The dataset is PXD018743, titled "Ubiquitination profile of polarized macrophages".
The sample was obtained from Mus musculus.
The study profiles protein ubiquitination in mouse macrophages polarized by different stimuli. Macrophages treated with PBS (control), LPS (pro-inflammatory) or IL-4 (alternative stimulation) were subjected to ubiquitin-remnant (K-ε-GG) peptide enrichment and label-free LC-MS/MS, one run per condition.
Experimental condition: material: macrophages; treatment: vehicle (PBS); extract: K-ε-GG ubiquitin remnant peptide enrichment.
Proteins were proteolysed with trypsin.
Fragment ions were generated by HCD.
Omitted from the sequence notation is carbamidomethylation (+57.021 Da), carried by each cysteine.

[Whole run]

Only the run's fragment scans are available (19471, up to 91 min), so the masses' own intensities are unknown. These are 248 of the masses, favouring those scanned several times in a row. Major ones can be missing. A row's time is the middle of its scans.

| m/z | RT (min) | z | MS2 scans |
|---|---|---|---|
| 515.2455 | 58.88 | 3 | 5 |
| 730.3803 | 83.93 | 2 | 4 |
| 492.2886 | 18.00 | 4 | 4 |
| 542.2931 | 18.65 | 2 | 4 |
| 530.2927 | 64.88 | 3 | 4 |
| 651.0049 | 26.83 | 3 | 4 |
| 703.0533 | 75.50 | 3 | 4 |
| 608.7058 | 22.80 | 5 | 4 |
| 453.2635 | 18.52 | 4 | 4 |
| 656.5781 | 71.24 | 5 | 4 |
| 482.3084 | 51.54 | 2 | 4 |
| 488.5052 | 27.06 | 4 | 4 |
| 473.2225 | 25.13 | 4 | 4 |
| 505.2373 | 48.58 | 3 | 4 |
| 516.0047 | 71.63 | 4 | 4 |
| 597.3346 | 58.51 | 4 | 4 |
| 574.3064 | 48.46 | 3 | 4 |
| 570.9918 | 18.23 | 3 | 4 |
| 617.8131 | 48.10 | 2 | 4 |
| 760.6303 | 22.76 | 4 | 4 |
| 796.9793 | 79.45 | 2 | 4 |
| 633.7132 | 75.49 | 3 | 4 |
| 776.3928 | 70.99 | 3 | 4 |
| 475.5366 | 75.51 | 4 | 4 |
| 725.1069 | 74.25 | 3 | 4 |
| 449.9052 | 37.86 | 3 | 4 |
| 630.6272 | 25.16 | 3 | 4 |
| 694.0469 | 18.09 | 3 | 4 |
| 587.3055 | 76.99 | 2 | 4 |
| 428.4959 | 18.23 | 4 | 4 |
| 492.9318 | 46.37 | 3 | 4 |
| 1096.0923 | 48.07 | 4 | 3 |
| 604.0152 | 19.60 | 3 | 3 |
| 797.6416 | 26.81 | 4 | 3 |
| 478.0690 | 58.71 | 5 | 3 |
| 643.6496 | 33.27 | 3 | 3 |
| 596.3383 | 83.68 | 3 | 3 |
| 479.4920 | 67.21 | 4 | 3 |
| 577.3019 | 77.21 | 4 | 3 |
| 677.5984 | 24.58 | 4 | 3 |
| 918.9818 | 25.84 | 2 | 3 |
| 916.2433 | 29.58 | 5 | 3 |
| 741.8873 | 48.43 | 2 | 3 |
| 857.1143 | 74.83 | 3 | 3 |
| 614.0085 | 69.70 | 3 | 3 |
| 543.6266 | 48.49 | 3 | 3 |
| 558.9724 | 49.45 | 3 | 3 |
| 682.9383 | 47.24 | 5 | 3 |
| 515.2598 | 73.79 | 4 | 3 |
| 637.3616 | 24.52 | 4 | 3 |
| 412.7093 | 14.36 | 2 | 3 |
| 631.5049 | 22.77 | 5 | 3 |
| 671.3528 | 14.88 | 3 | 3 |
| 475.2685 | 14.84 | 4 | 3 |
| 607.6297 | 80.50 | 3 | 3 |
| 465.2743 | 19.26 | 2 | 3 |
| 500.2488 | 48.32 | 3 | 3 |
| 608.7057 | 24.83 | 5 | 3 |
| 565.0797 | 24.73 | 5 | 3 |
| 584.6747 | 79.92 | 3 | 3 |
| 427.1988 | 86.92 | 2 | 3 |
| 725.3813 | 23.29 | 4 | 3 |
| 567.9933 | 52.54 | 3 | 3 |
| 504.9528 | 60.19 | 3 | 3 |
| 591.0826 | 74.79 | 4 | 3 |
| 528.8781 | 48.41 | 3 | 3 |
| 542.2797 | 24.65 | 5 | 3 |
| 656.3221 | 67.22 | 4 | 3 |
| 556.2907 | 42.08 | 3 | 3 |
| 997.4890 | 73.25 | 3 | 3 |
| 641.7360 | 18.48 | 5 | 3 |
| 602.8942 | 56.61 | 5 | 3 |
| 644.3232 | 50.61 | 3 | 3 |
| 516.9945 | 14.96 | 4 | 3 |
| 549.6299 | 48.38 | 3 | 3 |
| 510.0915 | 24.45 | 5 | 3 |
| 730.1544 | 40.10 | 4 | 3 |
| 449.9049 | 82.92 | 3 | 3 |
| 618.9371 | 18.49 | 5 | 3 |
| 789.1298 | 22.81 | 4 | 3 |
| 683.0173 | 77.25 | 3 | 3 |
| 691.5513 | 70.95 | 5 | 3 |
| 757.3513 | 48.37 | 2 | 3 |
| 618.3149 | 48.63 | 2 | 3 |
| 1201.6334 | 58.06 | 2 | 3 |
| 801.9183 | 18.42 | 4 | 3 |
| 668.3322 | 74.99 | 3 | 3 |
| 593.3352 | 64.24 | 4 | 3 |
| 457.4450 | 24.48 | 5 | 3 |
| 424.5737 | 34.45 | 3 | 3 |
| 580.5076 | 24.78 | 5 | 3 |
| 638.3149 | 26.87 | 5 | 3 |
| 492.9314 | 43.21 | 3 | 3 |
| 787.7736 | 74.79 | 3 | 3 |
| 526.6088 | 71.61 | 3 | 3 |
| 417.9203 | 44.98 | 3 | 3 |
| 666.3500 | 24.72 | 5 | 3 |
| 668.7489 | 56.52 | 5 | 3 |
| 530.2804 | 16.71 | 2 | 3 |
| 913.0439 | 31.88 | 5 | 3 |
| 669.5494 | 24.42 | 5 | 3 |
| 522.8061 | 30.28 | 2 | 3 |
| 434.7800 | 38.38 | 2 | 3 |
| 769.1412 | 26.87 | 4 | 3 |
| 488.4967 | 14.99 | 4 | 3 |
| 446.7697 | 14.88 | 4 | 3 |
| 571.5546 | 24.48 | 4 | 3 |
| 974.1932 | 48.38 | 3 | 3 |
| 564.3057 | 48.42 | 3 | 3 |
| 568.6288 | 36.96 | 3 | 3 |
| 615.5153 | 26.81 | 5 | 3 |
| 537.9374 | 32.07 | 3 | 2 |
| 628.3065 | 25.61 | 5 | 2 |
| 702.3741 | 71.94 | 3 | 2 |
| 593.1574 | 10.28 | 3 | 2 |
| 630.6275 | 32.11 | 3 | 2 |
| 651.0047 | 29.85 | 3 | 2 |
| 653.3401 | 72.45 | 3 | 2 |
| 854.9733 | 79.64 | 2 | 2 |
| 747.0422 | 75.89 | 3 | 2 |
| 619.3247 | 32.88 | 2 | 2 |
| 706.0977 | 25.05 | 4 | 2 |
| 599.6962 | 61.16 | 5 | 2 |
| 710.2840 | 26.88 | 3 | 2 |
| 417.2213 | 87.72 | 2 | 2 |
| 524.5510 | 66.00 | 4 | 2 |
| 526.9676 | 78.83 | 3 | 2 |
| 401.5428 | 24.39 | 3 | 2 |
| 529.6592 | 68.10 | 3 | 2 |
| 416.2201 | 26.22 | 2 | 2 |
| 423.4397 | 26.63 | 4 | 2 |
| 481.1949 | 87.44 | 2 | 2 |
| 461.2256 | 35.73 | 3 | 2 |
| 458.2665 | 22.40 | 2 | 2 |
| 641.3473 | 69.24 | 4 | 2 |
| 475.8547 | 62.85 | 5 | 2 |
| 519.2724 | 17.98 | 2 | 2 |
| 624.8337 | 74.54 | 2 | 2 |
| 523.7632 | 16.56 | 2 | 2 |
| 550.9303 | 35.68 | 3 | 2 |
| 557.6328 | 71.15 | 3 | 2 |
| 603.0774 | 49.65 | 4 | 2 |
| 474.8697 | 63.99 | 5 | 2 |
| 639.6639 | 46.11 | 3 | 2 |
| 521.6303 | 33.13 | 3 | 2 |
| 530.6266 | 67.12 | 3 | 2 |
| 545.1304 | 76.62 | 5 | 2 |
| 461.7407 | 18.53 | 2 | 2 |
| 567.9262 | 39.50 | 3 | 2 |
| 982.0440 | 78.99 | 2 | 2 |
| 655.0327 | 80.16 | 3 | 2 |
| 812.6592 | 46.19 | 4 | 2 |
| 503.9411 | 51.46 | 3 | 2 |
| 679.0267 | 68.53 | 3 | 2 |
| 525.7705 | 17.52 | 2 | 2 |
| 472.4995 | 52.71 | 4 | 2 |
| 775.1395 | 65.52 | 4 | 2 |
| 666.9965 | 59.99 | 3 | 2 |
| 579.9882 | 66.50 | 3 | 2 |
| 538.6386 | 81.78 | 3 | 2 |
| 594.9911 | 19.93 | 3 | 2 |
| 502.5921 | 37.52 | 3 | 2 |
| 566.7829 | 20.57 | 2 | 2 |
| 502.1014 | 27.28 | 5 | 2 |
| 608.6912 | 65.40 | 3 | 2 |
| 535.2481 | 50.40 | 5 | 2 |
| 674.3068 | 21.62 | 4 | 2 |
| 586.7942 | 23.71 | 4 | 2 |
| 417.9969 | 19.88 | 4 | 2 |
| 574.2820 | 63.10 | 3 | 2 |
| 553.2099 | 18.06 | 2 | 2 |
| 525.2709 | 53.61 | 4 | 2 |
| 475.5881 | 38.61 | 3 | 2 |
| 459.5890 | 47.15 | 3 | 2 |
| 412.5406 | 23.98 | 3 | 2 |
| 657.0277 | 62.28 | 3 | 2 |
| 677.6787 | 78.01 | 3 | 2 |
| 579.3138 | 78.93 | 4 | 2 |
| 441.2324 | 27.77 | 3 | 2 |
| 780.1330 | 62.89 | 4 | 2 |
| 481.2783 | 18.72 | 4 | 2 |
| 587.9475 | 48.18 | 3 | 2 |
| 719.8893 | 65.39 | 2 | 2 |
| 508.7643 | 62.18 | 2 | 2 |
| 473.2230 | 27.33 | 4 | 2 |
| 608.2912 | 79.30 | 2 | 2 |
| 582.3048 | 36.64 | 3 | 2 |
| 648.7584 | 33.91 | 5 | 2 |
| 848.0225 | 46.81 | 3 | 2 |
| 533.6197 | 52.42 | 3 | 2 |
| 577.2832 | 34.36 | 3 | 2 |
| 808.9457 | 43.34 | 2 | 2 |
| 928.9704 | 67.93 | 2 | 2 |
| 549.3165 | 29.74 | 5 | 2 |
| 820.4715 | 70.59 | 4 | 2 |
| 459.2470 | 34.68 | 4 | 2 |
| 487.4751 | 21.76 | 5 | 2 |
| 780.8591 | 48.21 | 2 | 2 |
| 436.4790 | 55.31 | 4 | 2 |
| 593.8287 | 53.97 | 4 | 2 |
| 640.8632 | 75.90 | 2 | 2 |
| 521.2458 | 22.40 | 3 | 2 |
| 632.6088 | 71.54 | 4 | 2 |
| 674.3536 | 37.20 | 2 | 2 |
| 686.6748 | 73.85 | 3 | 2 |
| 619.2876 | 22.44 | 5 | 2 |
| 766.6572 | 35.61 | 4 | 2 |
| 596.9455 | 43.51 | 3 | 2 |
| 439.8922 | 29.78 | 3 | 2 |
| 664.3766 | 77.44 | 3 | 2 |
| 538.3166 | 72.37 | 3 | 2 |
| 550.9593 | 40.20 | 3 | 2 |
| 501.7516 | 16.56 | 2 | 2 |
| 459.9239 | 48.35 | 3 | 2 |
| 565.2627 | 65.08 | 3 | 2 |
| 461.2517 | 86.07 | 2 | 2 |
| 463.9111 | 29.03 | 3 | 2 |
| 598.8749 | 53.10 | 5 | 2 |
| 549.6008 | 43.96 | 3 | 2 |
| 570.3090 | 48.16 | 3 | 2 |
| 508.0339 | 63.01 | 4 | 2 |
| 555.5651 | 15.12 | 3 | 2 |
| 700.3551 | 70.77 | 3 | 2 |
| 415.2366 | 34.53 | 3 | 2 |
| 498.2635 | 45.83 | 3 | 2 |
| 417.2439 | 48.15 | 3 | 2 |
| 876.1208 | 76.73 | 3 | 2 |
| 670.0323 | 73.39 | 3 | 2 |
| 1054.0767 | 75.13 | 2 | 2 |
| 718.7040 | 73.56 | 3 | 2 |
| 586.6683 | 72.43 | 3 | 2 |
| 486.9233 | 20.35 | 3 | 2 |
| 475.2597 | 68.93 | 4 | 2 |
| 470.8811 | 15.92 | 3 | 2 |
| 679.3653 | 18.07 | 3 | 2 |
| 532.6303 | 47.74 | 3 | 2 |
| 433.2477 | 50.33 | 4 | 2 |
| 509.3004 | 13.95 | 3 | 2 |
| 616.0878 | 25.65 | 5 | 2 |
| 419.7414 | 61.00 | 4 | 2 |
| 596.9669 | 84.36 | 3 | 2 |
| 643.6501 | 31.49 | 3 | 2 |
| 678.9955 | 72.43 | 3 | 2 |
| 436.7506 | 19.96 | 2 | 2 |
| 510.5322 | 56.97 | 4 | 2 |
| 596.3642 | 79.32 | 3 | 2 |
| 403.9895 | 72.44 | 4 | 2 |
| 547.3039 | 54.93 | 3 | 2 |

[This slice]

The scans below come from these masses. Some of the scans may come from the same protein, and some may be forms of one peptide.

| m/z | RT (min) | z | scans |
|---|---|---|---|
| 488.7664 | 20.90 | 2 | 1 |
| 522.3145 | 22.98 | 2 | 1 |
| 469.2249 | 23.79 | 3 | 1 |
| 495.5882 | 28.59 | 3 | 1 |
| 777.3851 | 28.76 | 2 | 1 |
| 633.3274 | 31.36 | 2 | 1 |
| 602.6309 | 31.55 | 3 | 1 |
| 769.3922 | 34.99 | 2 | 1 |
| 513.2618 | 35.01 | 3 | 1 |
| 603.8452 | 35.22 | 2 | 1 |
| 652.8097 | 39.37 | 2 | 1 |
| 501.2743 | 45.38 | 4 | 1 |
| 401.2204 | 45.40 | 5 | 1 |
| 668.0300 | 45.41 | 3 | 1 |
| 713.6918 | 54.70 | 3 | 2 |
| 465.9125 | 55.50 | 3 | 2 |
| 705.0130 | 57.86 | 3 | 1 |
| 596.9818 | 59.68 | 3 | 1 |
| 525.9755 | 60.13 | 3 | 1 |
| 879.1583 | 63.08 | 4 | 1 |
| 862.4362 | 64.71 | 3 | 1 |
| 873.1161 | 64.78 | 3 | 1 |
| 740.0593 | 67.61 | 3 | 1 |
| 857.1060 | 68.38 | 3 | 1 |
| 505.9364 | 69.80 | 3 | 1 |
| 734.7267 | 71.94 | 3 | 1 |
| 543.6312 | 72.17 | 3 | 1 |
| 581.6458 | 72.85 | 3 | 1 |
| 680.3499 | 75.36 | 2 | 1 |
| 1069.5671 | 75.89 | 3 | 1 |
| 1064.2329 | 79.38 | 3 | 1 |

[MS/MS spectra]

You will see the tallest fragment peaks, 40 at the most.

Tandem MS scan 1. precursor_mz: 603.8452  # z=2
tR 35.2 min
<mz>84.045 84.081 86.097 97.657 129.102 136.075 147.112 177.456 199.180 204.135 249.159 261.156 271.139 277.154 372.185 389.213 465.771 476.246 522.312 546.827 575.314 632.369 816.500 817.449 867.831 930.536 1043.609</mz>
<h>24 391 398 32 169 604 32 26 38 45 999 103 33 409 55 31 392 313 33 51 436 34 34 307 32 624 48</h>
Marked peaks:
  147.112 y1
  204.135 y2
  261.156 y3
  389.213 y4
  476.246 y5
  575.314 y6
  817.449 y7
  930.536 y8
  465.771 y8^2
  1043.609 y9
  522.312 y9^2
  277.154 b2
  632.369 b4
  129.102 y1-H2O
  372.185 y4-NH3
  249.159 a2
  84.045 immonium Q-NH3
  84.081 immonium K-NH3
  86.097 immonium L/I
  136.075 immonium Y
Proposed peptides:
1. YILK[GG]VSQGGK (prob. 0.99)
From: Cathepsin D (Ctsd, P18242)

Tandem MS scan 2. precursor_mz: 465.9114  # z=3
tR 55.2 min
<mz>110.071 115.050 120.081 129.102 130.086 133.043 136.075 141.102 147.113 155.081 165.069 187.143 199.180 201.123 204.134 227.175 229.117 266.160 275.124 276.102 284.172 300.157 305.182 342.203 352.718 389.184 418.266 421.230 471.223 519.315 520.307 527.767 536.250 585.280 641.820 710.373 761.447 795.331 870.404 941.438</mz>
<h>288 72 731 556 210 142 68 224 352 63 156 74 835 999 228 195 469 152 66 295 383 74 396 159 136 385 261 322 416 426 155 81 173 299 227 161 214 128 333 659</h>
Marked peaks:
  147.113 y1
  284.172 y2
  421.230 y3
  710.373 y5
  870.404 y6
  941.438 y7
  471.223 y7^2
  527.767 y8^2
  585.280 y9^2
  641.820 y10^2
  227.175 b2
  342.203 b3
  129.102 y1-H2O
  130.086 y1-NH3
  266.160 y2-H2O
  199.180 a2
  201.123 int(LD-CO)
  229.117 int(LD)
  275.124 int(HH)
  300.157 int(DIA)
  110.071 immonium H
  133.043 immonium C(cam)
Proposed peptides:
1. ILDIACW[Trp->Kynurenin]VHHK (prob. 0.90)
From: Cathepsin D (Ctsd, P18242)

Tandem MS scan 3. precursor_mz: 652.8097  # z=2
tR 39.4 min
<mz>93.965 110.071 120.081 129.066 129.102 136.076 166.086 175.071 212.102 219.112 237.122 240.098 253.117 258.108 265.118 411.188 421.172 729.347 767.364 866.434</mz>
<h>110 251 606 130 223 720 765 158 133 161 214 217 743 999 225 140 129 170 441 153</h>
Marked peaks:
  166.086 y1
  253.117 y2
  411.188 y4
  767.364 y6
  866.434 y7
  175.071 b2
  258.108 b3-H2O
  421.172 b4-H2O
  237.122 int(TY-CO)
  265.118 int(TY)
  120.081 immonium F
  136.076 immonium Y
Proposed peptides:
1. SSTYVK[GG]NGTSF (prob. 0.99)
From: Cathepsin D (Ctsd, P18242)

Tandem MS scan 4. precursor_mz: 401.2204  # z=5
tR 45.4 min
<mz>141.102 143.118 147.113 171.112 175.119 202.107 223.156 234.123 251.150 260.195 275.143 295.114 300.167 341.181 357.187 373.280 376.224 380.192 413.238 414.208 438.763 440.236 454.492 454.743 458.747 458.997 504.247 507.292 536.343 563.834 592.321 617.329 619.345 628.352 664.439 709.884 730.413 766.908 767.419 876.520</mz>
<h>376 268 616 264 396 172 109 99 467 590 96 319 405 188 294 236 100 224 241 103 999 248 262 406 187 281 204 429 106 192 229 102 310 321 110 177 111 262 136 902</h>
Marked peaks:
  147.113 y1
  260.195 y2
  373.280 y3
  536.343 y4
  664.439 y5
  876.520 y7
  438.763 y7^2
  507.292 y8^2
  563.834 y9^2
  376.224 y9^3
  628.352 y10^2
  709.884 y11^2
  766.908 y12^2
  592.321 y13^3
  171.112 b2
  619.345 y10-H2O^2
  143.118 a2
  223.156 int(LH-CO)
  251.150 int(LH)
  300.167 int(GK[GG])
  341.181 int(PDK)
  357.187 int(K[GG]N)
  380.192 int(ELH)
  414.208 int(GK[GG]N)
  504.247 int(PDKY)
  617.329 int(PDKYI)
  730.413 int(PDKYIL)
Proposed peptides:
1. LGGK[GG]NYELHPDKYILK (prob. 0.99)
From: Cathepsin D (Ctsd, P18242)

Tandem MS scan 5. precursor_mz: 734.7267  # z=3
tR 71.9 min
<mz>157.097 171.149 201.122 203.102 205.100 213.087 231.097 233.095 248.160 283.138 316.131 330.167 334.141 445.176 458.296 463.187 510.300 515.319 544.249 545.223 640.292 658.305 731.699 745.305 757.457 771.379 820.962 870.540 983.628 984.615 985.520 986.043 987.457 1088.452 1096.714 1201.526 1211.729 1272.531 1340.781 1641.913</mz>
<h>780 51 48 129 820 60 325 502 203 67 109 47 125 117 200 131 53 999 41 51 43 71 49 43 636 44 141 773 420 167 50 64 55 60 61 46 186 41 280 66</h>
Marked peaks:
  248.160 y2
  458.296 y4
  515.319 y5
  757.457 y6
  870.540 y7
  983.628 y8
  1096.714 y9
  1211.729 y10
  1340.781 y11
  820.962 y15^2
  233.095 b2
  334.141 b3
  463.187 b4
  316.131 b3-H2O
  445.176 b4-H2O
  544.249 b5-H2O
  1088.452 b11-H2O
  1201.526 b12-H2O
  205.100 a2
  157.097 int(VG)
  203.102 int(TE-CO)
  213.087 int(TE-H2O)
  231.097 int(TE)
  330.167 int(TEV)
  510.300 int(LK[GG]GP)
Proposed peptides:
1. TMTEVGGSVEDLILK[GG]GPITK (prob. 0.99)
From: Cathepsin D (Ctsd, P18242)

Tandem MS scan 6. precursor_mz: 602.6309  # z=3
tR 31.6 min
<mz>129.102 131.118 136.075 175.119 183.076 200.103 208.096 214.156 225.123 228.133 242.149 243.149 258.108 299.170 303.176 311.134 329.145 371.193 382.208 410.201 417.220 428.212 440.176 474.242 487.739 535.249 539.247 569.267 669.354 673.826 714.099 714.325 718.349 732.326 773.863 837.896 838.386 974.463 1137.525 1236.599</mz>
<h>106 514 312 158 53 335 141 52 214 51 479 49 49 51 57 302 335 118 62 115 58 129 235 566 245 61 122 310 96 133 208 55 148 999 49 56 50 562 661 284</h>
Marked peaks:
  175.119 y1
  303.176 y2
  417.220 y3
  474.242 y4
  732.326 y6
  974.463 y7
  487.739 y7^2
  1137.525 y8
  569.267 y8^2
  1236.599 y9
  718.349 y11^2
  242.149 b2
  371.193 b3
  669.354 b6
  673.826 y10-H2O^2
  773.863 y12-H2O^2
  837.896 y13-H2O^2
  838.386 y13-NH3^2
  225.123 b2-NH3
  214.156 a2
  200.103 int(AQ)
  228.133 int(QV)
  258.108 int(QE)
  299.170 int(AQV)
  311.134 int(QEA-H2O)
  329.145 int(QEA)
  428.212 int(EAQV)
  535.249 int(YK[GG]E)
  136.075 immonium Y
Proposed peptides:
1. LQEAQVYK[GG]EEGNQR (prob. 0.99)
From: Tetratricopeptide repeat protein 9C (Ttc9c, Q810A3)

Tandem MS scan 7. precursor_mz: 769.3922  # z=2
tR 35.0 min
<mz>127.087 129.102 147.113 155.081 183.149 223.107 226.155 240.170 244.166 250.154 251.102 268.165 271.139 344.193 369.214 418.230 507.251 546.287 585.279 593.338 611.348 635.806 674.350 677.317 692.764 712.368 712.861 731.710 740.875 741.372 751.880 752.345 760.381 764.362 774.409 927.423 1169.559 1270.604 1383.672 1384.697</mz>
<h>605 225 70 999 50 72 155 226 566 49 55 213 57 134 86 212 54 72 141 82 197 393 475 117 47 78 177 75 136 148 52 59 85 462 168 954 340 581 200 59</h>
Marked peaks:
  147.113 y1
  244.166 y2
  418.230 y4
  546.287 y5
  677.317 y6
  764.362 y7
  927.423 y8
  1169.559 y9
  585.279 y9^2
  1270.604 y10
  635.806 y10^2
  1383.672 y11
  740.875 y12^2
  155.081 b2
  268.165 b3
  369.214 b4
  611.348 b5
  774.409 b6
  129.102 y1-H2O
  226.155 y2-H2O
  250.154 b3-H2O
  593.338 b5-H2O
  127.087 a2
  240.170 a3
  760.381 precursor-H2O^2
  223.107 int(YS-CO)
  251.102 int(YS)
  344.193 int(TK[GG])
  507.251 int(TK[GG]Y)
  741.372 y12^2 isotope
Proposed peptides:
1. GPITK[GG]YSMQSSPK (prob. 0.90)
From: Cathepsin D (Ctsd, P18242)

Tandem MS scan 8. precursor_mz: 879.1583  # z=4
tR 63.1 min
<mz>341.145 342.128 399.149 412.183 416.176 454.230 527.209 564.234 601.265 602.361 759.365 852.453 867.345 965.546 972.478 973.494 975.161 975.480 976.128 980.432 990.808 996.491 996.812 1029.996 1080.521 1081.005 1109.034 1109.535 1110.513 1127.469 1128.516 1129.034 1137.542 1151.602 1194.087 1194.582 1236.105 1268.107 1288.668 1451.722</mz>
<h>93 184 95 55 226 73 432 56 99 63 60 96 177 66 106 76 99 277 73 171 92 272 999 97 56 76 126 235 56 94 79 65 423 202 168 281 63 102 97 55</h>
Marked peaks:
  602.361 y5
  852.453 y7
  965.546 y8
  1151.602 y10
  1288.668 y11
  1451.722 y12
  972.478 y15^2
  1029.996 y16^2
  1080.521 y17^2
  1109.034 y18^2
  1137.542 y19^2
  1194.087 y20^2
  996.491 y26^3
  342.128 b3
  399.149 b4
  527.209 b5
  867.345 b9
  980.432 b10
  1127.469 b11
  1129.034 y19-NH3^2
  341.145 int(PGGE)
  412.183 int(PEGQ)
  454.230 int(PGGEL)
  601.265 int(PGGELM[Oxidation])
  1109.535 y18^2 isotope
  1194.582 y20^2 isotope
Proposed peptides:
1. DPEGQPGGELM[Oxidation]LGGTDSK[GG]YYHGELSYLNVTR (prob. 0.98)
From: Cathepsin D (Ctsd, P18242)

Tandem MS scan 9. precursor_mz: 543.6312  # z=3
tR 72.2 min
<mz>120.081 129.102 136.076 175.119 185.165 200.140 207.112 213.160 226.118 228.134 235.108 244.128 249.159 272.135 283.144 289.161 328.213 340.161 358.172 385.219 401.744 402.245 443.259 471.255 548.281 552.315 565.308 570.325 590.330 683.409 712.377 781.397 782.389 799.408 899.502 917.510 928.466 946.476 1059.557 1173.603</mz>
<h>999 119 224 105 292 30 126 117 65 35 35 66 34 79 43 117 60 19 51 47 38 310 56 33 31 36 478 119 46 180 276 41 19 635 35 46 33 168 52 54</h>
Marked peaks:
  175.119 y1
  289.161 y2
  402.245 y3
  565.308 y4
  712.377 y5
  799.408 y6
  946.476 y7
  1059.557 y8
  1173.603 y9
  213.160 b2
  570.325 b5
  683.409 b6
  917.510 b8
  272.135 y2-NH3
  385.219 y3-NH3
  548.281 y4-NH3
  781.397 y6-H2O
  782.389 y6-NH3
  928.466 y7-H2O
  552.315 b5-H2O
  899.502 b8-H2O
  185.165 a2
  200.140 int(NI-CO)
  207.112 int(FS-CO)
  228.134 int(NI)
  235.108 int(FS)
  244.128 int(DK)
  358.172 int(DKN)
  471.255 int(DKNI)
  120.081 immonium F
  136.076 immonium Y
Proposed peptides:
1. LVDKNIFSFYLNR (prob. 0.99)
From: Cathepsin D (Ctsd, P18242)

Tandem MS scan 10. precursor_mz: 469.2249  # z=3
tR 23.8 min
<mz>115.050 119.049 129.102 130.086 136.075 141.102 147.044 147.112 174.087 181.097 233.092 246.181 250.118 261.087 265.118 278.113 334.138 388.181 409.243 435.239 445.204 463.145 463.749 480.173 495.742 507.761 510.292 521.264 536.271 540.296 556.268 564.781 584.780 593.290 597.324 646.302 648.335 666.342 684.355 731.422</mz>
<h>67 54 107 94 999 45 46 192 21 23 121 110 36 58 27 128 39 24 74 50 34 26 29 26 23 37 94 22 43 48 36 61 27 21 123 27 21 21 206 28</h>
Marked peaks:
  147.112 y1
  246.181 y2
  409.243 y3
  510.292 y4
  597.324 y5
  684.355 y6
  463.749 y7^2
  521.264 y8^2
  564.781 y9^2
  278.113 b2
  480.173 b4
  129.102 y1-H2O
  130.086 y1-NH3
  666.342 y6-H2O
  556.268 y9-NH3^2
  261.087 b2-NH3
  463.145 b4-NH3
  250.118 a2
  265.118 int(TY)
  445.204 int(SDK[GG])
  136.075 immonium Y
Proposed peptides:
1. YNSDK[GG]SSTYVK (prob. 0.99)
From: Cathepsin D (Ctsd, P18242)

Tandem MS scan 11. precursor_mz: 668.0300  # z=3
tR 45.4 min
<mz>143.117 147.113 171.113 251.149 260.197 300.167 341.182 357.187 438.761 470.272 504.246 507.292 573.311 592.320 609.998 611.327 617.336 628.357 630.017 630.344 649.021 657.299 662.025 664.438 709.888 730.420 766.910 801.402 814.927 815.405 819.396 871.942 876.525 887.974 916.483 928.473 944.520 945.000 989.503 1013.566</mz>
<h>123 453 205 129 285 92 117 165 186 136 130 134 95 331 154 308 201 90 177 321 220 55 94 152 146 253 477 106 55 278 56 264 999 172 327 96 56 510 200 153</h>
Same neutral mass as scan 4, in a different charge state and at about the same time. Recurring here: scan 4's y5, y7, y7^2, y8^2, y10^2, y11^2, y12^2 and y13^3.
Marked peaks:
  147.113 y1
  260.197 y2
  664.438 y5
  876.525 y7
  438.761 y7^2
  1013.566 y8
  507.292 y8^2
  628.357 y10^2
  709.888 y11^2
  766.910 y12^2
  887.974 y13^2
  592.320 y13^3
  916.483 y14^2
  611.327 y14^3
  945.000 y15^2
  171.113 b2
  470.272 b4
  989.503 b8
  815.405 b13^2
  871.942 b14^2
  928.473 b15^2
  143.117 a2
  662.025 precursor-H2O^3
  251.149 int(LH)
  300.167 int(GK[GG])
  341.182 int(PDK)
  357.187 int(K[GG]N)
  504.246 int(PDKY)
Proposed peptides:
1. LGGK[GG]NYELHPDKYILK (prob. 0.99)
From: Cathepsin D (Ctsd, P18242)

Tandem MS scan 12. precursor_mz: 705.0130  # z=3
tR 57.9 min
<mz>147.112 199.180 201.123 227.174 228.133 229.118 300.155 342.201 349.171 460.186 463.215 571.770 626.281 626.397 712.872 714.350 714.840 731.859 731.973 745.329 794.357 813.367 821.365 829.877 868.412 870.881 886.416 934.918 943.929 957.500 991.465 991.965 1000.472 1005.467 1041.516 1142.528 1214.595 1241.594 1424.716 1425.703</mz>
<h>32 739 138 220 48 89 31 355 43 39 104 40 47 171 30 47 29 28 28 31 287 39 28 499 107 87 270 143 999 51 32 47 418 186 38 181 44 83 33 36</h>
Against scan 2, the neutral mass is about 717.30 Da heavier. Recurring here: scan 2's b2, b3 and y1. Shifted by that mass, divided by the ion's charge: that scan's y7^2 to 829.877 (y12^2 here), y8^2 to 886.416 (y13^2 here), y9^2 to 943.929 (y14^2 here), y10^2 to 1000.472 (y15^2 here).
Marked peaks:
  147.112 y1
  349.171 y3
  463.215 y4
  626.281 y5
  868.412 y6
  1005.467 y7
  1142.528 y8
  571.770 y8^2
  1241.594 y9
  794.357 y11^2
  829.877 y12^2
  886.416 y13^2
  943.929 y14^2
  1000.472 y15^2
  227.174 b2
  342.201 b3
  821.365 y12-NH3^2
  934.918 y14-H2O^2
  991.465 y15-H2O^2
  991.965 y15-NH3^2
  199.180 a2
  201.123 int(LD-CO)
  229.118 int(LD)
  300.155 int(DIA)
  460.186 int(DIAC)
Proposed peptides:
1. ILDIACWVHHK[GG]YNSDK (prob. 0.99)
From: Cathepsin D (Ctsd, P18242)

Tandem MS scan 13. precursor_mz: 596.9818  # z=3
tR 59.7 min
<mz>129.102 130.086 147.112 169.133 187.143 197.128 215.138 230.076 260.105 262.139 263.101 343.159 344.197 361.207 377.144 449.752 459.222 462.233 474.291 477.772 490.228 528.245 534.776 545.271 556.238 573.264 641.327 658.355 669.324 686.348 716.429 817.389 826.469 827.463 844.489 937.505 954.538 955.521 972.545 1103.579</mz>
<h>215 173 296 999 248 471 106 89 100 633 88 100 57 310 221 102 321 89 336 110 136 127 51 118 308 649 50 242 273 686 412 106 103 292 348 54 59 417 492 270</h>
Marked peaks:
  147.112 y1
  262.139 y2
  361.207 y3
  474.291 y4
  716.429 y5
  844.489 y6
  972.545 y7
  1103.579 y8
  197.128 b2
  344.197 b3
  459.222 b4
  573.264 b5
  686.348 b6
  817.389 b7
  129.102 y1-H2O
  130.086 y1-NH3
  826.469 y6-H2O
  827.463 y6-NH3
  954.538 y7-H2O
  955.521 y7-NH3
  477.772 y7-H2O^2
  556.238 b5-NH3
  669.324 b6-NH3
  169.133 a2
  545.271 a5
  658.355 a6
  230.076 int(DN)
  260.105 int(MQ)
  263.101 int(FD)
  343.159 int(DNL)
  377.144 int(FDN)
  490.228 int(FDNL)
Proposed peptides:
1. PVFDNLMQQK[GG]LVDK (prob. 0.99)
From: Cathepsin D (Ctsd, P18242)

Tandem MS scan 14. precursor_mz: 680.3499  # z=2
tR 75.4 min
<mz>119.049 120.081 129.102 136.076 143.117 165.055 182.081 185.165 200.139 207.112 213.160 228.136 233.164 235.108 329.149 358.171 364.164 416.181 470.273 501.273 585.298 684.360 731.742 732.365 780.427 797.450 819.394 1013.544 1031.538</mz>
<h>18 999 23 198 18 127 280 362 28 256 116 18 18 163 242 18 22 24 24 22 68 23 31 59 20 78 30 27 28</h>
Marked peaks:
  182.081 y1
  329.149 y2
  416.181 y3
  213.160 b2
  684.360 b5
  797.450 b6
  1031.538 b8
  780.427 b6-NH3
  1013.544 b8-H2O
  185.165 a2
  200.139 int(NI-CO)
  207.112 int(FS-CO)
  228.136 int(NI)
  235.108 int(FS)
  358.171 int(DK[GG])
  470.273 int(K[GG]NI)
  585.298 int(DK[GG]NI)
  120.081 immonium F
  136.076 immonium Y
Proposed peptides:
1. LVDK[GG]NIFSFY (prob. 0.99)
From: Cathepsin D (Ctsd, P18242)

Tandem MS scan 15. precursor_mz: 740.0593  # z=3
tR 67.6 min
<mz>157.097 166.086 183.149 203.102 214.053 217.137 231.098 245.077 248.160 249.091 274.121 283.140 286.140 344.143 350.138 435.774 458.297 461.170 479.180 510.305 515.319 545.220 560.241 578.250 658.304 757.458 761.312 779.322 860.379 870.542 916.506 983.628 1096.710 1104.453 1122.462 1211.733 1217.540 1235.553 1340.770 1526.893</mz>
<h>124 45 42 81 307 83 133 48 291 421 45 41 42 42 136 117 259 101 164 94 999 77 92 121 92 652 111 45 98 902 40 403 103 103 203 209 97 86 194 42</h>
Relative to scan 5, this peptide measures about 16.00 Da heavier. Shared peaks include scan 5's y4, y5, y6, y7, y8, y9, y10 and y11. Moved by the same mass: that scan's b2 to 249.091, b3 to 350.138, b4 to 479.180.
Marked peaks:
  248.160 y2
  458.297 y4
  515.319 y5
  757.458 y6
  870.542 y7
  435.774 y7^2
  983.628 y8
  1096.710 y9
  1211.733 y10
  1340.770 y11
  1526.893 y13
  249.091 b2
  350.138 b3
  479.180 b4
  578.250 b5
  779.322 b8
  1122.462 b11
  1235.553 b12
  286.140 b3-CH4SO
  461.170 b4-H2O
  560.241 b5-H2O
  761.312 b8-H2O
  860.379 b9-H2O
  1104.453 b11-H2O
  1217.540 b12-H2O
  157.097 int(VG)
  203.102 int(TE-CO)
  231.098 int(TE)
  245.077 int(ED)
  344.143 int(VED)
  510.305 int(LK[GG]GP)
Proposed peptides:
1. TM[Oxidation]TEVGGSVEDLILK[GG]GPITK (prob. 0.99)
From: Cathepsin D (Ctsd, P18242)

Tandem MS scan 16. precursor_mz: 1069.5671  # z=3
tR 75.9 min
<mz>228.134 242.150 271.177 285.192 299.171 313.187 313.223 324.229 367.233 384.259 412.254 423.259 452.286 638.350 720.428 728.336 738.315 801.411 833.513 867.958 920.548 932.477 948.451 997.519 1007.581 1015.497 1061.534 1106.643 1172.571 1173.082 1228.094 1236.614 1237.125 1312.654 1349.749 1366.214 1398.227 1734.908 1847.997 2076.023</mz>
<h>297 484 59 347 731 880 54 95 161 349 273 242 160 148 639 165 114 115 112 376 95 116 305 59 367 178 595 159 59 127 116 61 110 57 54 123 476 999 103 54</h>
Marked peaks:
  423.259 y3
  720.428 y6
  833.513 y7
  1007.581 y9
  1106.643 y10
  1734.908 y14
  867.958 y14^2
  1847.997 y15
  1172.571 y19^2
  1236.614 y20^2
  1398.227 y23^2
  242.150 b3
  313.187 b4
  412.254 b5
  920.548 b10
  1228.094 y20-NH3^2
  1366.214 y23-CH4SO^2
  285.192 a4
  384.259 a5
  228.134 int(GAV)
  299.171 int(IQG)
  324.229 int(PLI)
  452.286 int(PLIQ)
  638.350 int(PLIQGE)
  728.336 int(PCEK[GG]V)
  1173.082 y19^2 isotope
  1237.125 y20^2 isotope
Proposed peptides:
1. AIGAVPLIQGEYM[Oxidation]IPCEK[GG]VSSLPTVYLK (prob. 0.90)
From: Cathepsin D (Ctsd, P18242)

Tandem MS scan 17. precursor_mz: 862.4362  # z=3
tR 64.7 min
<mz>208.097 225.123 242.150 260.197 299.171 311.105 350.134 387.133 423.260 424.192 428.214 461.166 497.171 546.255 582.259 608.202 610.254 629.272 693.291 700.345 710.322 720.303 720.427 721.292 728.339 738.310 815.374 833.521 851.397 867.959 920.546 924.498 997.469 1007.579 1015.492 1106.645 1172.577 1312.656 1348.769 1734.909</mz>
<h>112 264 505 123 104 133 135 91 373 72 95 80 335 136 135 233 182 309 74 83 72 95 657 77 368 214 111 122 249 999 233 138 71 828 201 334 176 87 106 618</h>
Compared with scan 16, this peptide measures about 621.39 Da lighter. Shared peaks include that scan's y3, y6, y7, y9, y10, y14, y14^2 and y19^2.
Marked peaks:
  260.197 y2
  423.260 y3
  720.427 y6
  833.521 y7
  920.546 y8
  1007.579 y9
  1106.645 y10
  1348.769 y11
  1734.909 y14
  867.959 y14^2
  924.498 y15^2
  1172.577 y19^2
  242.150 b2
  299.171 b3
  428.214 b4
  738.310 b6
  851.397 b7
  225.123 b2-NH3
  720.303 b6-H2O
  721.292 b6-NH3
  710.322 a6
  311.105 int(YM[Oxidation])
  350.134 int(GEY)
  387.133 int(PCE)
  424.192 int(YM[Oxidation]I)
  497.171 int(GEYM[Oxidation])
  629.272 int(PCEK[GG])
  728.339 int(PCEK[GG]V)
  815.374 int(PCEK[GG]VS)
Proposed peptides:
1. IQGEYM[Oxidation]IPCEK[GG]VSSLPTVYLK (prob. 0.99)
From: Cathepsin D (Ctsd, P18242)

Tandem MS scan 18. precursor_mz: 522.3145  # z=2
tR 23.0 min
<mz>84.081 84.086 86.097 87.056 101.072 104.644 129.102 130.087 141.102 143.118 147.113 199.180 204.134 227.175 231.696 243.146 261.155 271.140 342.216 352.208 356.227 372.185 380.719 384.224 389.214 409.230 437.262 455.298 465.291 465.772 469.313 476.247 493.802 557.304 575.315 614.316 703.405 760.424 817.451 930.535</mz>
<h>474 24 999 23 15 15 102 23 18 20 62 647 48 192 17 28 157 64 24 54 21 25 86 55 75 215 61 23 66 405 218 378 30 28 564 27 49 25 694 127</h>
Compared with scan 1, this peptide measures about 163.06 Da lighter. Shared peaks include scan 1's y2, y3, y4, y5, y6, y7, y8 and y8^2. Shifted by that mass: scan 1's b4 to 469.313 (b3 here).
Marked peaks:
  147.113 y1
  204.134 y2
  261.155 y3
  389.214 y4
  476.247 y5
  575.315 y6
  817.451 y7
  409.230 y7^2
  930.535 y8
  465.772 y8^2
  227.175 b2
  469.313 b3
  129.102 y1-H2O
  130.087 y1-NH3
  243.146 y3-H2O
  372.185 y4-NH3
  557.304 y6-H2O
  199.180 a2
  342.216 int(K[GG]V)
  356.227 int(LK[GG])
  455.298 int(LK[GG]V)
  84.081 immonium K-NH3
  86.097 immonium L/I
  101.072 immonium Q
Proposed peptides:
1. ILK[GG]VSQGGK (prob. 0.99)
From: Cathepsin D (Ctsd, P18242)

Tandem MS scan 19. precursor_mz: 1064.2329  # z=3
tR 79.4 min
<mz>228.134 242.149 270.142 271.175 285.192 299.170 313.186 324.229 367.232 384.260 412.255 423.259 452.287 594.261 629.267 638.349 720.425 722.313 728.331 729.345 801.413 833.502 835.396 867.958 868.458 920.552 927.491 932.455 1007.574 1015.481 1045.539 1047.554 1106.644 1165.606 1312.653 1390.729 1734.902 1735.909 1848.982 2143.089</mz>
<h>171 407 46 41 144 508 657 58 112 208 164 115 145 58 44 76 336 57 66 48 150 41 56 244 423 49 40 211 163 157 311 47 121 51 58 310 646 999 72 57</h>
Compared with scan 16, the neutral mass is about 16.00 Da lighter. Recurring here: that scan's b5, b10, y3, y6, y9, y10, y14 and y14^2.
Marked peaks:
  423.259 y3
  720.425 y6
  1007.574 y9
  1106.644 y10
  1734.902 y14
  867.958 y14^2
  242.149 b3
  313.186 b4
  412.255 b5
  920.552 b10
  285.192 a4
  384.260 a5
  228.134 int(GAV)
  299.170 int(IQG)
  324.229 int(PLI)
  452.287 int(PLIQ)
  629.267 int(PCEK[GG])
  638.349 int(PLIQGE)
  868.458 y14^2 isotope
  1735.909 y14 isotope
Proposed peptides:
1. AIGAVPLIQGEYMIPCEK[GG]VSSLPTVYLK (prob. 0.90)
From: Cathepsin D (Ctsd, P18242)

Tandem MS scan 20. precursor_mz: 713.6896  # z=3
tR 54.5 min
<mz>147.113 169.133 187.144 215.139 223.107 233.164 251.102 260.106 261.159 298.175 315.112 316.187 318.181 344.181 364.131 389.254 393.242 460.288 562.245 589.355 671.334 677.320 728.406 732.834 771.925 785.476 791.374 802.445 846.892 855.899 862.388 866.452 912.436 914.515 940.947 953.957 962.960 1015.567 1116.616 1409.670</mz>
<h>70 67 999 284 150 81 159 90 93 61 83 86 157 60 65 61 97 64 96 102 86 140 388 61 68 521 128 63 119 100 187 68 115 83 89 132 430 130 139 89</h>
Marked peaks:
  147.113 y1
  187.144 y3^2
  589.355 y5
  785.476 y7
  393.242 y7^2
  914.515 y8
  1015.567 y9
  1116.616 y10
  728.406 y12^2
  771.925 y13^2
  251.102 b2
  364.131 b3-H2O
  223.107 a2
  260.106 int(MQ)
  671.334 int(PK[GG]TTE)
Proposed peptides:
1. YSMQSSPK[GG]TTEPVSELLK (prob. 0.99)
From: Cathepsin D (Ctsd, P18242)

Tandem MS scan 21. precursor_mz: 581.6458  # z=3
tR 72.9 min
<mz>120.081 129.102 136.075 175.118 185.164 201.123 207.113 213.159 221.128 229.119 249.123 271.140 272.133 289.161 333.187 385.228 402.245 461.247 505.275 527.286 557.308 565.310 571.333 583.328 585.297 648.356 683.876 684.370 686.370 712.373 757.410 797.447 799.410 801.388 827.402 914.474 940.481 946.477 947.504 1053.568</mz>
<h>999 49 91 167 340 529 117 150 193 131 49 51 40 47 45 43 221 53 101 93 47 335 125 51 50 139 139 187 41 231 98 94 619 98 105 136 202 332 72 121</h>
Against scan 9, this peptide measures about 114.04 Da heavier. Recurring here: scan 9's b2, y1, y2, y3, y4, y5, y6 and y7. Moved by the same mass: that scan's b5 to 684.370, b6 to 797.447.
Marked peaks:
  175.118 y1
  289.161 y2
  402.245 y3
  565.310 y4
  712.373 y5
  799.410 y6
  946.477 y7
  213.159 b2
  684.370 b5
  797.447 b6
  272.133 y2-NH3
  185.164 a2
  585.297 int(DK[GG]NI)
  120.081 immonium F
  136.075 immonium Y
Proposed peptides:
1. LVDK[GG]NIFSFYLNR (prob. 0.99)
From: Cathepsin D (Ctsd, P18242)

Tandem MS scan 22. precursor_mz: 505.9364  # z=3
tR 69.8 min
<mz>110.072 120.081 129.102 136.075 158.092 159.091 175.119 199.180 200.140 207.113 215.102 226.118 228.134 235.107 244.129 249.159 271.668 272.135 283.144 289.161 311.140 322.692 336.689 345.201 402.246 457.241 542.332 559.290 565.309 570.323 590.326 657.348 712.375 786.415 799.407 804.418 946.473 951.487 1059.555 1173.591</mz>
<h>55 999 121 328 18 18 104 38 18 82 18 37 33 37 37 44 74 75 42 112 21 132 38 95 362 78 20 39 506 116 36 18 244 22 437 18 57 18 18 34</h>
Relative to scan 9, this peptide measures about 113.08 Da lighter. The peaks in common include scan 9's y2, y3, y4, y5, y6, y7, y8 and y9. Moved by the same mass: that scan's b5 to 457.241 (b4 here), b6 to 570.323 (b5 here), b8 to 804.418 (b7 here).
Marked peaks:
  175.119 y1
  289.161 y2
  402.246 y3
  565.309 y4
  712.375 y5
  799.407 y6
  946.473 y7
  1059.555 y8
  1173.591 y9
  215.102 b2
  457.241 b4
  570.323 b5
  804.418 b7
  951.487 b8
  158.092 y1-NH3
  272.135 y2-NH3
  786.415 b7-H2O
  542.332 a5
  200.140 int(NI-CO)
  207.113 int(FS-CO)
  228.134 int(NI)
  235.107 int(FS)
  244.129 int(DK)
  283.144 int(FY-CO)
  311.140 int(FY)
  120.081 immonium F
  136.075 immonium Y
Proposed peptides:
1. VDKNIFSFYLNR (prob. 0.99)
From: Cathepsin D (Ctsd, P18242)

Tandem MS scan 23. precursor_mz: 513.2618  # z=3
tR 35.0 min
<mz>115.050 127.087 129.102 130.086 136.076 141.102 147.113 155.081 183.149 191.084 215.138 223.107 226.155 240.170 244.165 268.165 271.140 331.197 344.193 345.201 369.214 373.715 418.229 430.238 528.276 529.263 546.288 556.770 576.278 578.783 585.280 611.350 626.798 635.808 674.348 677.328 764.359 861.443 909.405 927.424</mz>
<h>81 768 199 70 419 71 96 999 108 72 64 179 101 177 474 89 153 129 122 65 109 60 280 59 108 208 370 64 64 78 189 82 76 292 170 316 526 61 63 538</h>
Same neutral mass as scan 7, at another charge and at about the same time. The peaks in common include that scan's y2, y4, y5, y6, y7, y8, y9^2 and y10^2.
Marked peaks:
  147.113 y1
  244.165 y2
  331.197 y3
  418.229 y4
  546.288 y5
  677.328 y6
  764.359 y7
  927.424 y8
  585.280 y9^2
  635.808 y10^2
  155.081 b2
  268.165 b3
  369.214 b4
  611.350 b5
  861.443 b7
  129.102 y1-H2O
  130.086 y1-NH3
  226.155 y2-H2O
  528.276 y5-H2O
  529.263 y5-NH3
  909.405 y8-H2O
  576.278 y9-H2O^2
  626.798 y10-H2O^2
  127.087 a2
  240.170 a3
  215.138 int(IT)
  344.193 int(TK[GG])
  136.076 immonium Y
Proposed peptides:
1. GPITK[GG]YSMQSSPK (prob. 0.99)
From: Cathepsin D (Ctsd, P18242)

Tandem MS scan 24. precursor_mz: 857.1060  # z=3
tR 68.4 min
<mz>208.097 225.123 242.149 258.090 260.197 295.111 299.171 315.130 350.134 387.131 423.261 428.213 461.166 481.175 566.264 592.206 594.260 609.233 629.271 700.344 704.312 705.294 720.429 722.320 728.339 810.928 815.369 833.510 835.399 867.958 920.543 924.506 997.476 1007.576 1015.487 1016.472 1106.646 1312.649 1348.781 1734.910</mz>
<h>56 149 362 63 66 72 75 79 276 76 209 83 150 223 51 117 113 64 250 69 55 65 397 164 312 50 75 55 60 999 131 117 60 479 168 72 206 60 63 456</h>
Against scan 17, the neutral mass is about 15.99 Da lighter. Shared peaks include scan 17's y7, y8, y9, y10, y11, y14, y14^2 and y15^2. Shifted by that mass: that scan's b6 to 722.320, b7 to 835.399.
Marked peaks:
  260.197 y2
  423.261 y3
  720.429 y6
  833.510 y7
  920.543 y8
  1007.576 y9
  1106.646 y10
  1348.781 y11
  1734.910 y14
  867.958 y14^2
  924.506 y15^2
  242.149 b2
  299.171 b3
  428.213 b4
  722.320 b6
  835.399 b7
  225.123 b2-NH3
  704.312 b6-H2O
  705.294 b6-NH3
  1015.487 b17-H2O^2
  258.090 int(PC)
  295.111 int(YM)
  315.130 int(QGE)
  350.134 int(GEY)
  387.131 int(PCE)
  481.175 int(GEYM)
  629.271 int(PCEK[GG])
  728.339 int(PCEK[GG]V)
  815.369 int(PCEK[GG]VS)
Proposed peptides:
1. IQGEYMIPCEK[GG]VSSLPTVYLK (prob. 0.99)
From: Cathepsin D (Ctsd, P18242)

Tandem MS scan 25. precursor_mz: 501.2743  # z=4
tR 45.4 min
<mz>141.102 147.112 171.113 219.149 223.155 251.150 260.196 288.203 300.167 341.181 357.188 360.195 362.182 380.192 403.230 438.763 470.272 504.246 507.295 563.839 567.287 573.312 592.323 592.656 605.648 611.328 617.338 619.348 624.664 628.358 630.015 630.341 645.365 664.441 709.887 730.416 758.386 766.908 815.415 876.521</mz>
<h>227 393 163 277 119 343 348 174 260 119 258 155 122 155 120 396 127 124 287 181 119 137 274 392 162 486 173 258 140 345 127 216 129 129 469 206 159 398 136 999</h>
Same neutral mass as scan 11, at another charge and at about the same time. The peaks in common include scan 11's y7, y7^2, y8^2, y10^2, y11^2, y12^2, y13^3 and y14^3.
Marked peaks:
  147.112 y1
  260.196 y2
  664.441 y5
  876.521 y7
  438.763 y7^2
  507.295 y8^2
  563.839 y9^2
  628.358 y10^2
  709.887 y11^2
  766.908 y12^2
  592.323 y13^3
  611.328 y14^3
  630.341 y15^3
  171.113 b2
  470.272 b4
  815.415 b13^2
  619.348 y10-H2O^2
  758.386 y12-NH3^2
  567.287 b5-NH3
  223.155 int(LH-CO)
  251.150 int(LH)
  300.167 int(GK[GG])
  341.181 int(PDK)
  357.188 int(K[GG]N)
  362.182 int(ELH-H2O)
  380.192 int(ELH)
  504.246 int(PDKY)
  730.416 int(PDKYIL)
  592.656 y13^3 isotope
Proposed peptides:
1. LGGK[GG]NYELHPDKYILK (prob. 0.99)
From: Cathepsin D (Ctsd, P18242)

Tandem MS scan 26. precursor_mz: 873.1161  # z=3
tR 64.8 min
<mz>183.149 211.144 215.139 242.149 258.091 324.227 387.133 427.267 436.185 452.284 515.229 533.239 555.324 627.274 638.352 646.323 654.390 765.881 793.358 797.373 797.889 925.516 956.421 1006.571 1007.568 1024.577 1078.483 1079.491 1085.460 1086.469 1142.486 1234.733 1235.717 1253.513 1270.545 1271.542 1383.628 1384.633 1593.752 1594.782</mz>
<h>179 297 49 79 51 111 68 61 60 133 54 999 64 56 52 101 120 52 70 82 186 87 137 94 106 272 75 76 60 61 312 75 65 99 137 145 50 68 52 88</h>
Marked peaks:
  436.185 y3
  533.239 y4
  646.323 y5
  793.358 y6
  956.421 y7
  1085.460 y8
  1142.486 y9
  1270.545 y10
  1383.628 y11
  1593.752 y13
  925.516 b8
  1024.577 b9
  515.229 y4-H2O
  1078.483 y9-CH4SO
  1253.513 y10-NH3
  1006.571 b9-H2O
  215.139 a2
  183.149 int(PL-CO)
  211.144 int(PL)
  242.149 int(LQ)
  258.091 int(PC)
  324.227 int(PLI)
  387.133 int(PCE)
  427.267 int(K[GG]AI)
  452.284 int(PLIQ)
  555.324 int(LQK[GG]A)
  638.352 int(PLIQGE)
  1007.568 b9-H2O isotope
  1079.491 y9-CH4SO isotope
  1086.469 y8 isotope
  1271.542 y10 isotope
  1384.633 y11 isotope
Proposed peptides:
1. ELQK[GG]AIGAVPLIQGEYM[Oxidation]IPCEK (prob. 0.99)
From: Cathepsin D (Ctsd, P18242)

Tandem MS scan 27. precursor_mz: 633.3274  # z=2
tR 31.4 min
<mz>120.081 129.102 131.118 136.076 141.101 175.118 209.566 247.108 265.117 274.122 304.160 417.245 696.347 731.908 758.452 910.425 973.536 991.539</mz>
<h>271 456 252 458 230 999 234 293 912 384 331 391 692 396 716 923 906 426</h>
Marked peaks:
  175.118 y1
  304.160 y2
  417.245 y3
  758.452 y5
  973.536 y7
  265.117 a2
  136.076 immonium Y
Proposed peptides:
1. EYSQK[GG]VLER (prob. 0.99)
From: Tetratricopeptide repeat protein 9C (Ttc9c, Q810A3)

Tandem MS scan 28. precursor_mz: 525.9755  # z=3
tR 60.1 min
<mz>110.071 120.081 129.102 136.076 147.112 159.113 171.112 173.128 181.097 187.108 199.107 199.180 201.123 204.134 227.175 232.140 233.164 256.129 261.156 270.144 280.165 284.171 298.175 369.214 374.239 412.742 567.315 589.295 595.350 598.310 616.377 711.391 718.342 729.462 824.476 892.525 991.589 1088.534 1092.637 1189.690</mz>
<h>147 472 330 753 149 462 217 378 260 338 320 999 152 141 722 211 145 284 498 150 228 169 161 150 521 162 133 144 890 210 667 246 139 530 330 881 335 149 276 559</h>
Marked peaks:
  147.112 y1
  204.134 y2
  261.156 y3
  374.239 y4
  616.377 y5
  729.462 y6
  892.525 y7
  991.589 y8
  1092.637 y9
  1189.690 y10
  595.350 y10^2
  187.108 b2
  129.102 y1-H2O
  256.129 b3-H2O
  369.214 b4-H2O
  567.315 b6-H2O
  159.113 a2
  171.112 int(LG)
  173.128 int(SL-CO)
  181.097 int(PT-H2O)
  199.107 int(PT)
  201.123 int(SL)
  280.165 int(SLP-H2O)
  298.175 int(SLP)
  136.076 immonium Y
Proposed peptides:
1. VSSLPTVYLK[GG]LGGK (prob. 0.99)
From: Cathepsin D (Ctsd, P18242)

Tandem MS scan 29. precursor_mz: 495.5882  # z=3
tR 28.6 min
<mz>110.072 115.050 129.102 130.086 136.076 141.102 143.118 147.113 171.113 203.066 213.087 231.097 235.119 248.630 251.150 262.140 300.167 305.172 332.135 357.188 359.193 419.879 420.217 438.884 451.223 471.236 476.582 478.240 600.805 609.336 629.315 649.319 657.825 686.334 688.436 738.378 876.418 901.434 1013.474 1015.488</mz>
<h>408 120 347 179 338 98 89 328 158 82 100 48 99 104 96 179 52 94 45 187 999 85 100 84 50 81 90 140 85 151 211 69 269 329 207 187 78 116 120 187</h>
Relative to scan 4, this peptide measures about 517.32 Da lighter. Shared peaks include that scan's b2 and y1. Moved by the same mass, divided by the ion's charge: that scan's y7 to 359.193 (y3 here), y8^2 to 248.630 (y4^2 here), y9^2 to 305.172 (y5^2 here), y11^2 to 451.223 (y7^2 here), y13^3 to 419.879 (y9^3 here).
Marked peaks:
  147.113 y1
  262.140 y2
  359.193 y3
  248.630 y4^2
  609.336 y5
  305.172 y5^2
  738.378 y6
  901.434 y7
  451.223 y7^2
  1015.488 y8
  629.315 y9^2
  419.879 y9^3
  657.825 y10^2
  438.884 y10^3
  686.334 y11^2
  171.113 b2
  876.418 b7
  129.102 y1-H2O
  130.086 y1-NH3
  478.240 y4-H2O
  649.319 y10-NH3^2
  143.118 a2
  115.050 int(GG)
  213.087 int(PD)
  235.119 int(HP)
  251.150 int(LH)
  300.167 int(GK[GG])
  357.188 int(K[GG]N)
  110.072 immonium H
  136.076 immonium Y
  420.217 y9^3 isotope
Proposed peptides:
1. LGGK[GG]NYELHPDK (prob. 0.99)
From: Cathepsin D (Ctsd, P18242)

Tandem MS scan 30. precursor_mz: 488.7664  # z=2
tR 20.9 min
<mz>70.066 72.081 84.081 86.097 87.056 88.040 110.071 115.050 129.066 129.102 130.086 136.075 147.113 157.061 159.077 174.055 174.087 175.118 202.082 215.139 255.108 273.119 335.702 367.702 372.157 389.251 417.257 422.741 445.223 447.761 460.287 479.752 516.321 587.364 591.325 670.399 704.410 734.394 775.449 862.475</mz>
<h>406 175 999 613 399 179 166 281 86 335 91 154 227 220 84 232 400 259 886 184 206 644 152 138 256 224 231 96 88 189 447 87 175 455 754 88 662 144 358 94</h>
Marked peaks:
  147.113 y1
  389.251 y2
  460.287 y3
  591.325 y4
  704.410 y5
  775.449 y6
  862.475 y7
  202.082 b2
  273.119 b3
  129.102 y1-H2O
  130.086 y1-NH3
  422.741 y7-H2O^2
  255.108 b3-H2O
  87.056 a1
  174.087 a2
  159.077 int(SA)
  445.223 int(MAK[GG])
  84.081 immonium K-NH3
  86.097 immonium L/I
Proposed peptides:
1. NSALMAK[GG]K (prob. 0.99)
From: Pleiotropic regulator 1 (Plrg1, Q922V4)

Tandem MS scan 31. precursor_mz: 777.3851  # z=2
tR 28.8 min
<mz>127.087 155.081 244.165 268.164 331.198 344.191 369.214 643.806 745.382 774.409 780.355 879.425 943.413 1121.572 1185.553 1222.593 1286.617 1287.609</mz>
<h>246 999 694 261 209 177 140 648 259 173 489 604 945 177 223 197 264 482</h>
Relative to scan 7, this peptide measures about 15.99 Da heavier. Recurring here: that scan's b2, b3, b4, b6 and y2. Shifted by that mass, divided by the ion's charge: scan 7's y7 to 780.355, y8 to 943.413, y9 to 1185.553, y10 to 1286.617, y10^2 to 643.806.
Marked peaks:
  244.165 y2
  331.198 y3
  780.355 y7
  943.413 y8
  1185.553 y9
  1286.617 y10
  643.806 y10^2
  155.081 b2
  268.164 b3
  369.214 b4
  774.409 b6
  879.425 y8-CH4SO
  127.087 a2
  745.382 precursor-CH4SO^2
  344.191 int(TK[GG])
Proposed peptides:
1. GPITK[GG]YSM[Oxidation]QSSPK (prob. 0.99)
From: Cathepsin D (Ctsd, P18242)

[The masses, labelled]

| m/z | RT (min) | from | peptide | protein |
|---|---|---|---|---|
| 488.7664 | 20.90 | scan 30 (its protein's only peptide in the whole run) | NSALMAK[GG]K | Plrg1 (rests on one peptide) |
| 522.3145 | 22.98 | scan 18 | ILK[GG]VSQGGK | Ctsd |
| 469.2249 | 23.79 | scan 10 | YNSDK[GG]SSTYVK | Ctsd |
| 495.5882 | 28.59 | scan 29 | LGGK[GG]NYELHPDK | Ctsd |
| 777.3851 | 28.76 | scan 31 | GPITK[GG]YSM[Oxidation]QSSPK | Ctsd |
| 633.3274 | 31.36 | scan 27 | EYSQK[GG]VLER | Ttc9c |
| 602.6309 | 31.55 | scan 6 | LQEAQVYK[GG]EEGNQR | Ttc9c |
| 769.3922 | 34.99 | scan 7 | GPITK[GG]YSMQSSPK | Ctsd |
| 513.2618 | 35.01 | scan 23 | GPITK[GG]YSMQSSPK | Ctsd |
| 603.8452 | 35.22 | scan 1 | YILK[GG]VSQGGK | Ctsd |
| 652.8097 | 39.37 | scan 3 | SSTYVK[GG]NGTSF | Ctsd |
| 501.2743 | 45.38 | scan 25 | LGGK[GG]NYELHPDKYILK | Ctsd |
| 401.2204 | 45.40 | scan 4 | LGGK[GG]NYELHPDKYILK | Ctsd |
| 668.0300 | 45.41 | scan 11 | LGGK[GG]NYELHPDKYILK | Ctsd |
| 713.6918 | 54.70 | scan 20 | YSMQSSPK[GG]TTEPVSELLK | Ctsd |
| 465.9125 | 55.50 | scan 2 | ILDIACW[Trp->Kynurenin]VHHK | Ctsd |
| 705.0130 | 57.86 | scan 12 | ILDIACWVHHK[GG]YNSDK | Ctsd |
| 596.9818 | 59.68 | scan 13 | PVFDNLMQQK[GG]LVDK | Ctsd |
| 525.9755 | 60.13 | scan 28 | VSSLPTVYLK[GG]LGGK | Ctsd |
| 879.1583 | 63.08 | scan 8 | DPEGQPGGELM[Oxidation]LGGTDSK[GG]YYHGELSYLNVTR | Ctsd |
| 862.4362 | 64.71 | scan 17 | IQGEYM[Oxidation]IPCEK[GG]VSSLPTVYLK | Ctsd |
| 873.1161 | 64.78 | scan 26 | ELQK[GG]AIGAVPLIQGEYM[Oxidation]IPCEK | Ctsd |
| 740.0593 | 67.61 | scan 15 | TM[Oxidation]TEVGGSVEDLILK[GG]GPITK | Ctsd |
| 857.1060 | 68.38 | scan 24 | IQGEYMIPCEK[GG]VSSLPTVYLK | Ctsd |
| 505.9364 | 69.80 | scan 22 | VDKNIFSFYLNR | Ctsd |
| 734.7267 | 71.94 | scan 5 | TMTEVGGSVEDLILK[GG]GPITK | Ctsd |
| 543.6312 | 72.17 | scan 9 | LVDKNIFSFYLNR | Ctsd |
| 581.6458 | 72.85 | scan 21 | LVDK[GG]NIFSFYLNR | Ctsd |
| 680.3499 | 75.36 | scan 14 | LVDK[GG]NIFSFY | Ctsd |
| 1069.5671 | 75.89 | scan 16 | AIGAVPLIQGEYM[Oxidation]IPCEK[GG]VSSLPTVYLK | Ctsd |
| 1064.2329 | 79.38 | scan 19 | AIGAVPLIQGEYMIPCEK[GG]VSSLPTVYLK | Ctsd |

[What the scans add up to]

- Scans 1, 2, 3, 4, 5, 7, 8, 9, 10, 11, 12, 13, 14, 15, 16, 17, 18, 19, 20, 21, 22, 23, 24, 25, 26, 28, 29 and 31: 20 peptides of Cathepsin D (Ctsd, P18242). These scans cover residues 35-72, 112-138, 211-264 and 308-361 of its 410 residues.
- Scans 6 and 27: 2 peptides of Tetratricopeptide repeat protein 9C (Ttc9c, Q810A3). These scans cover residues 5-18 and 95-103 of its 171 residues.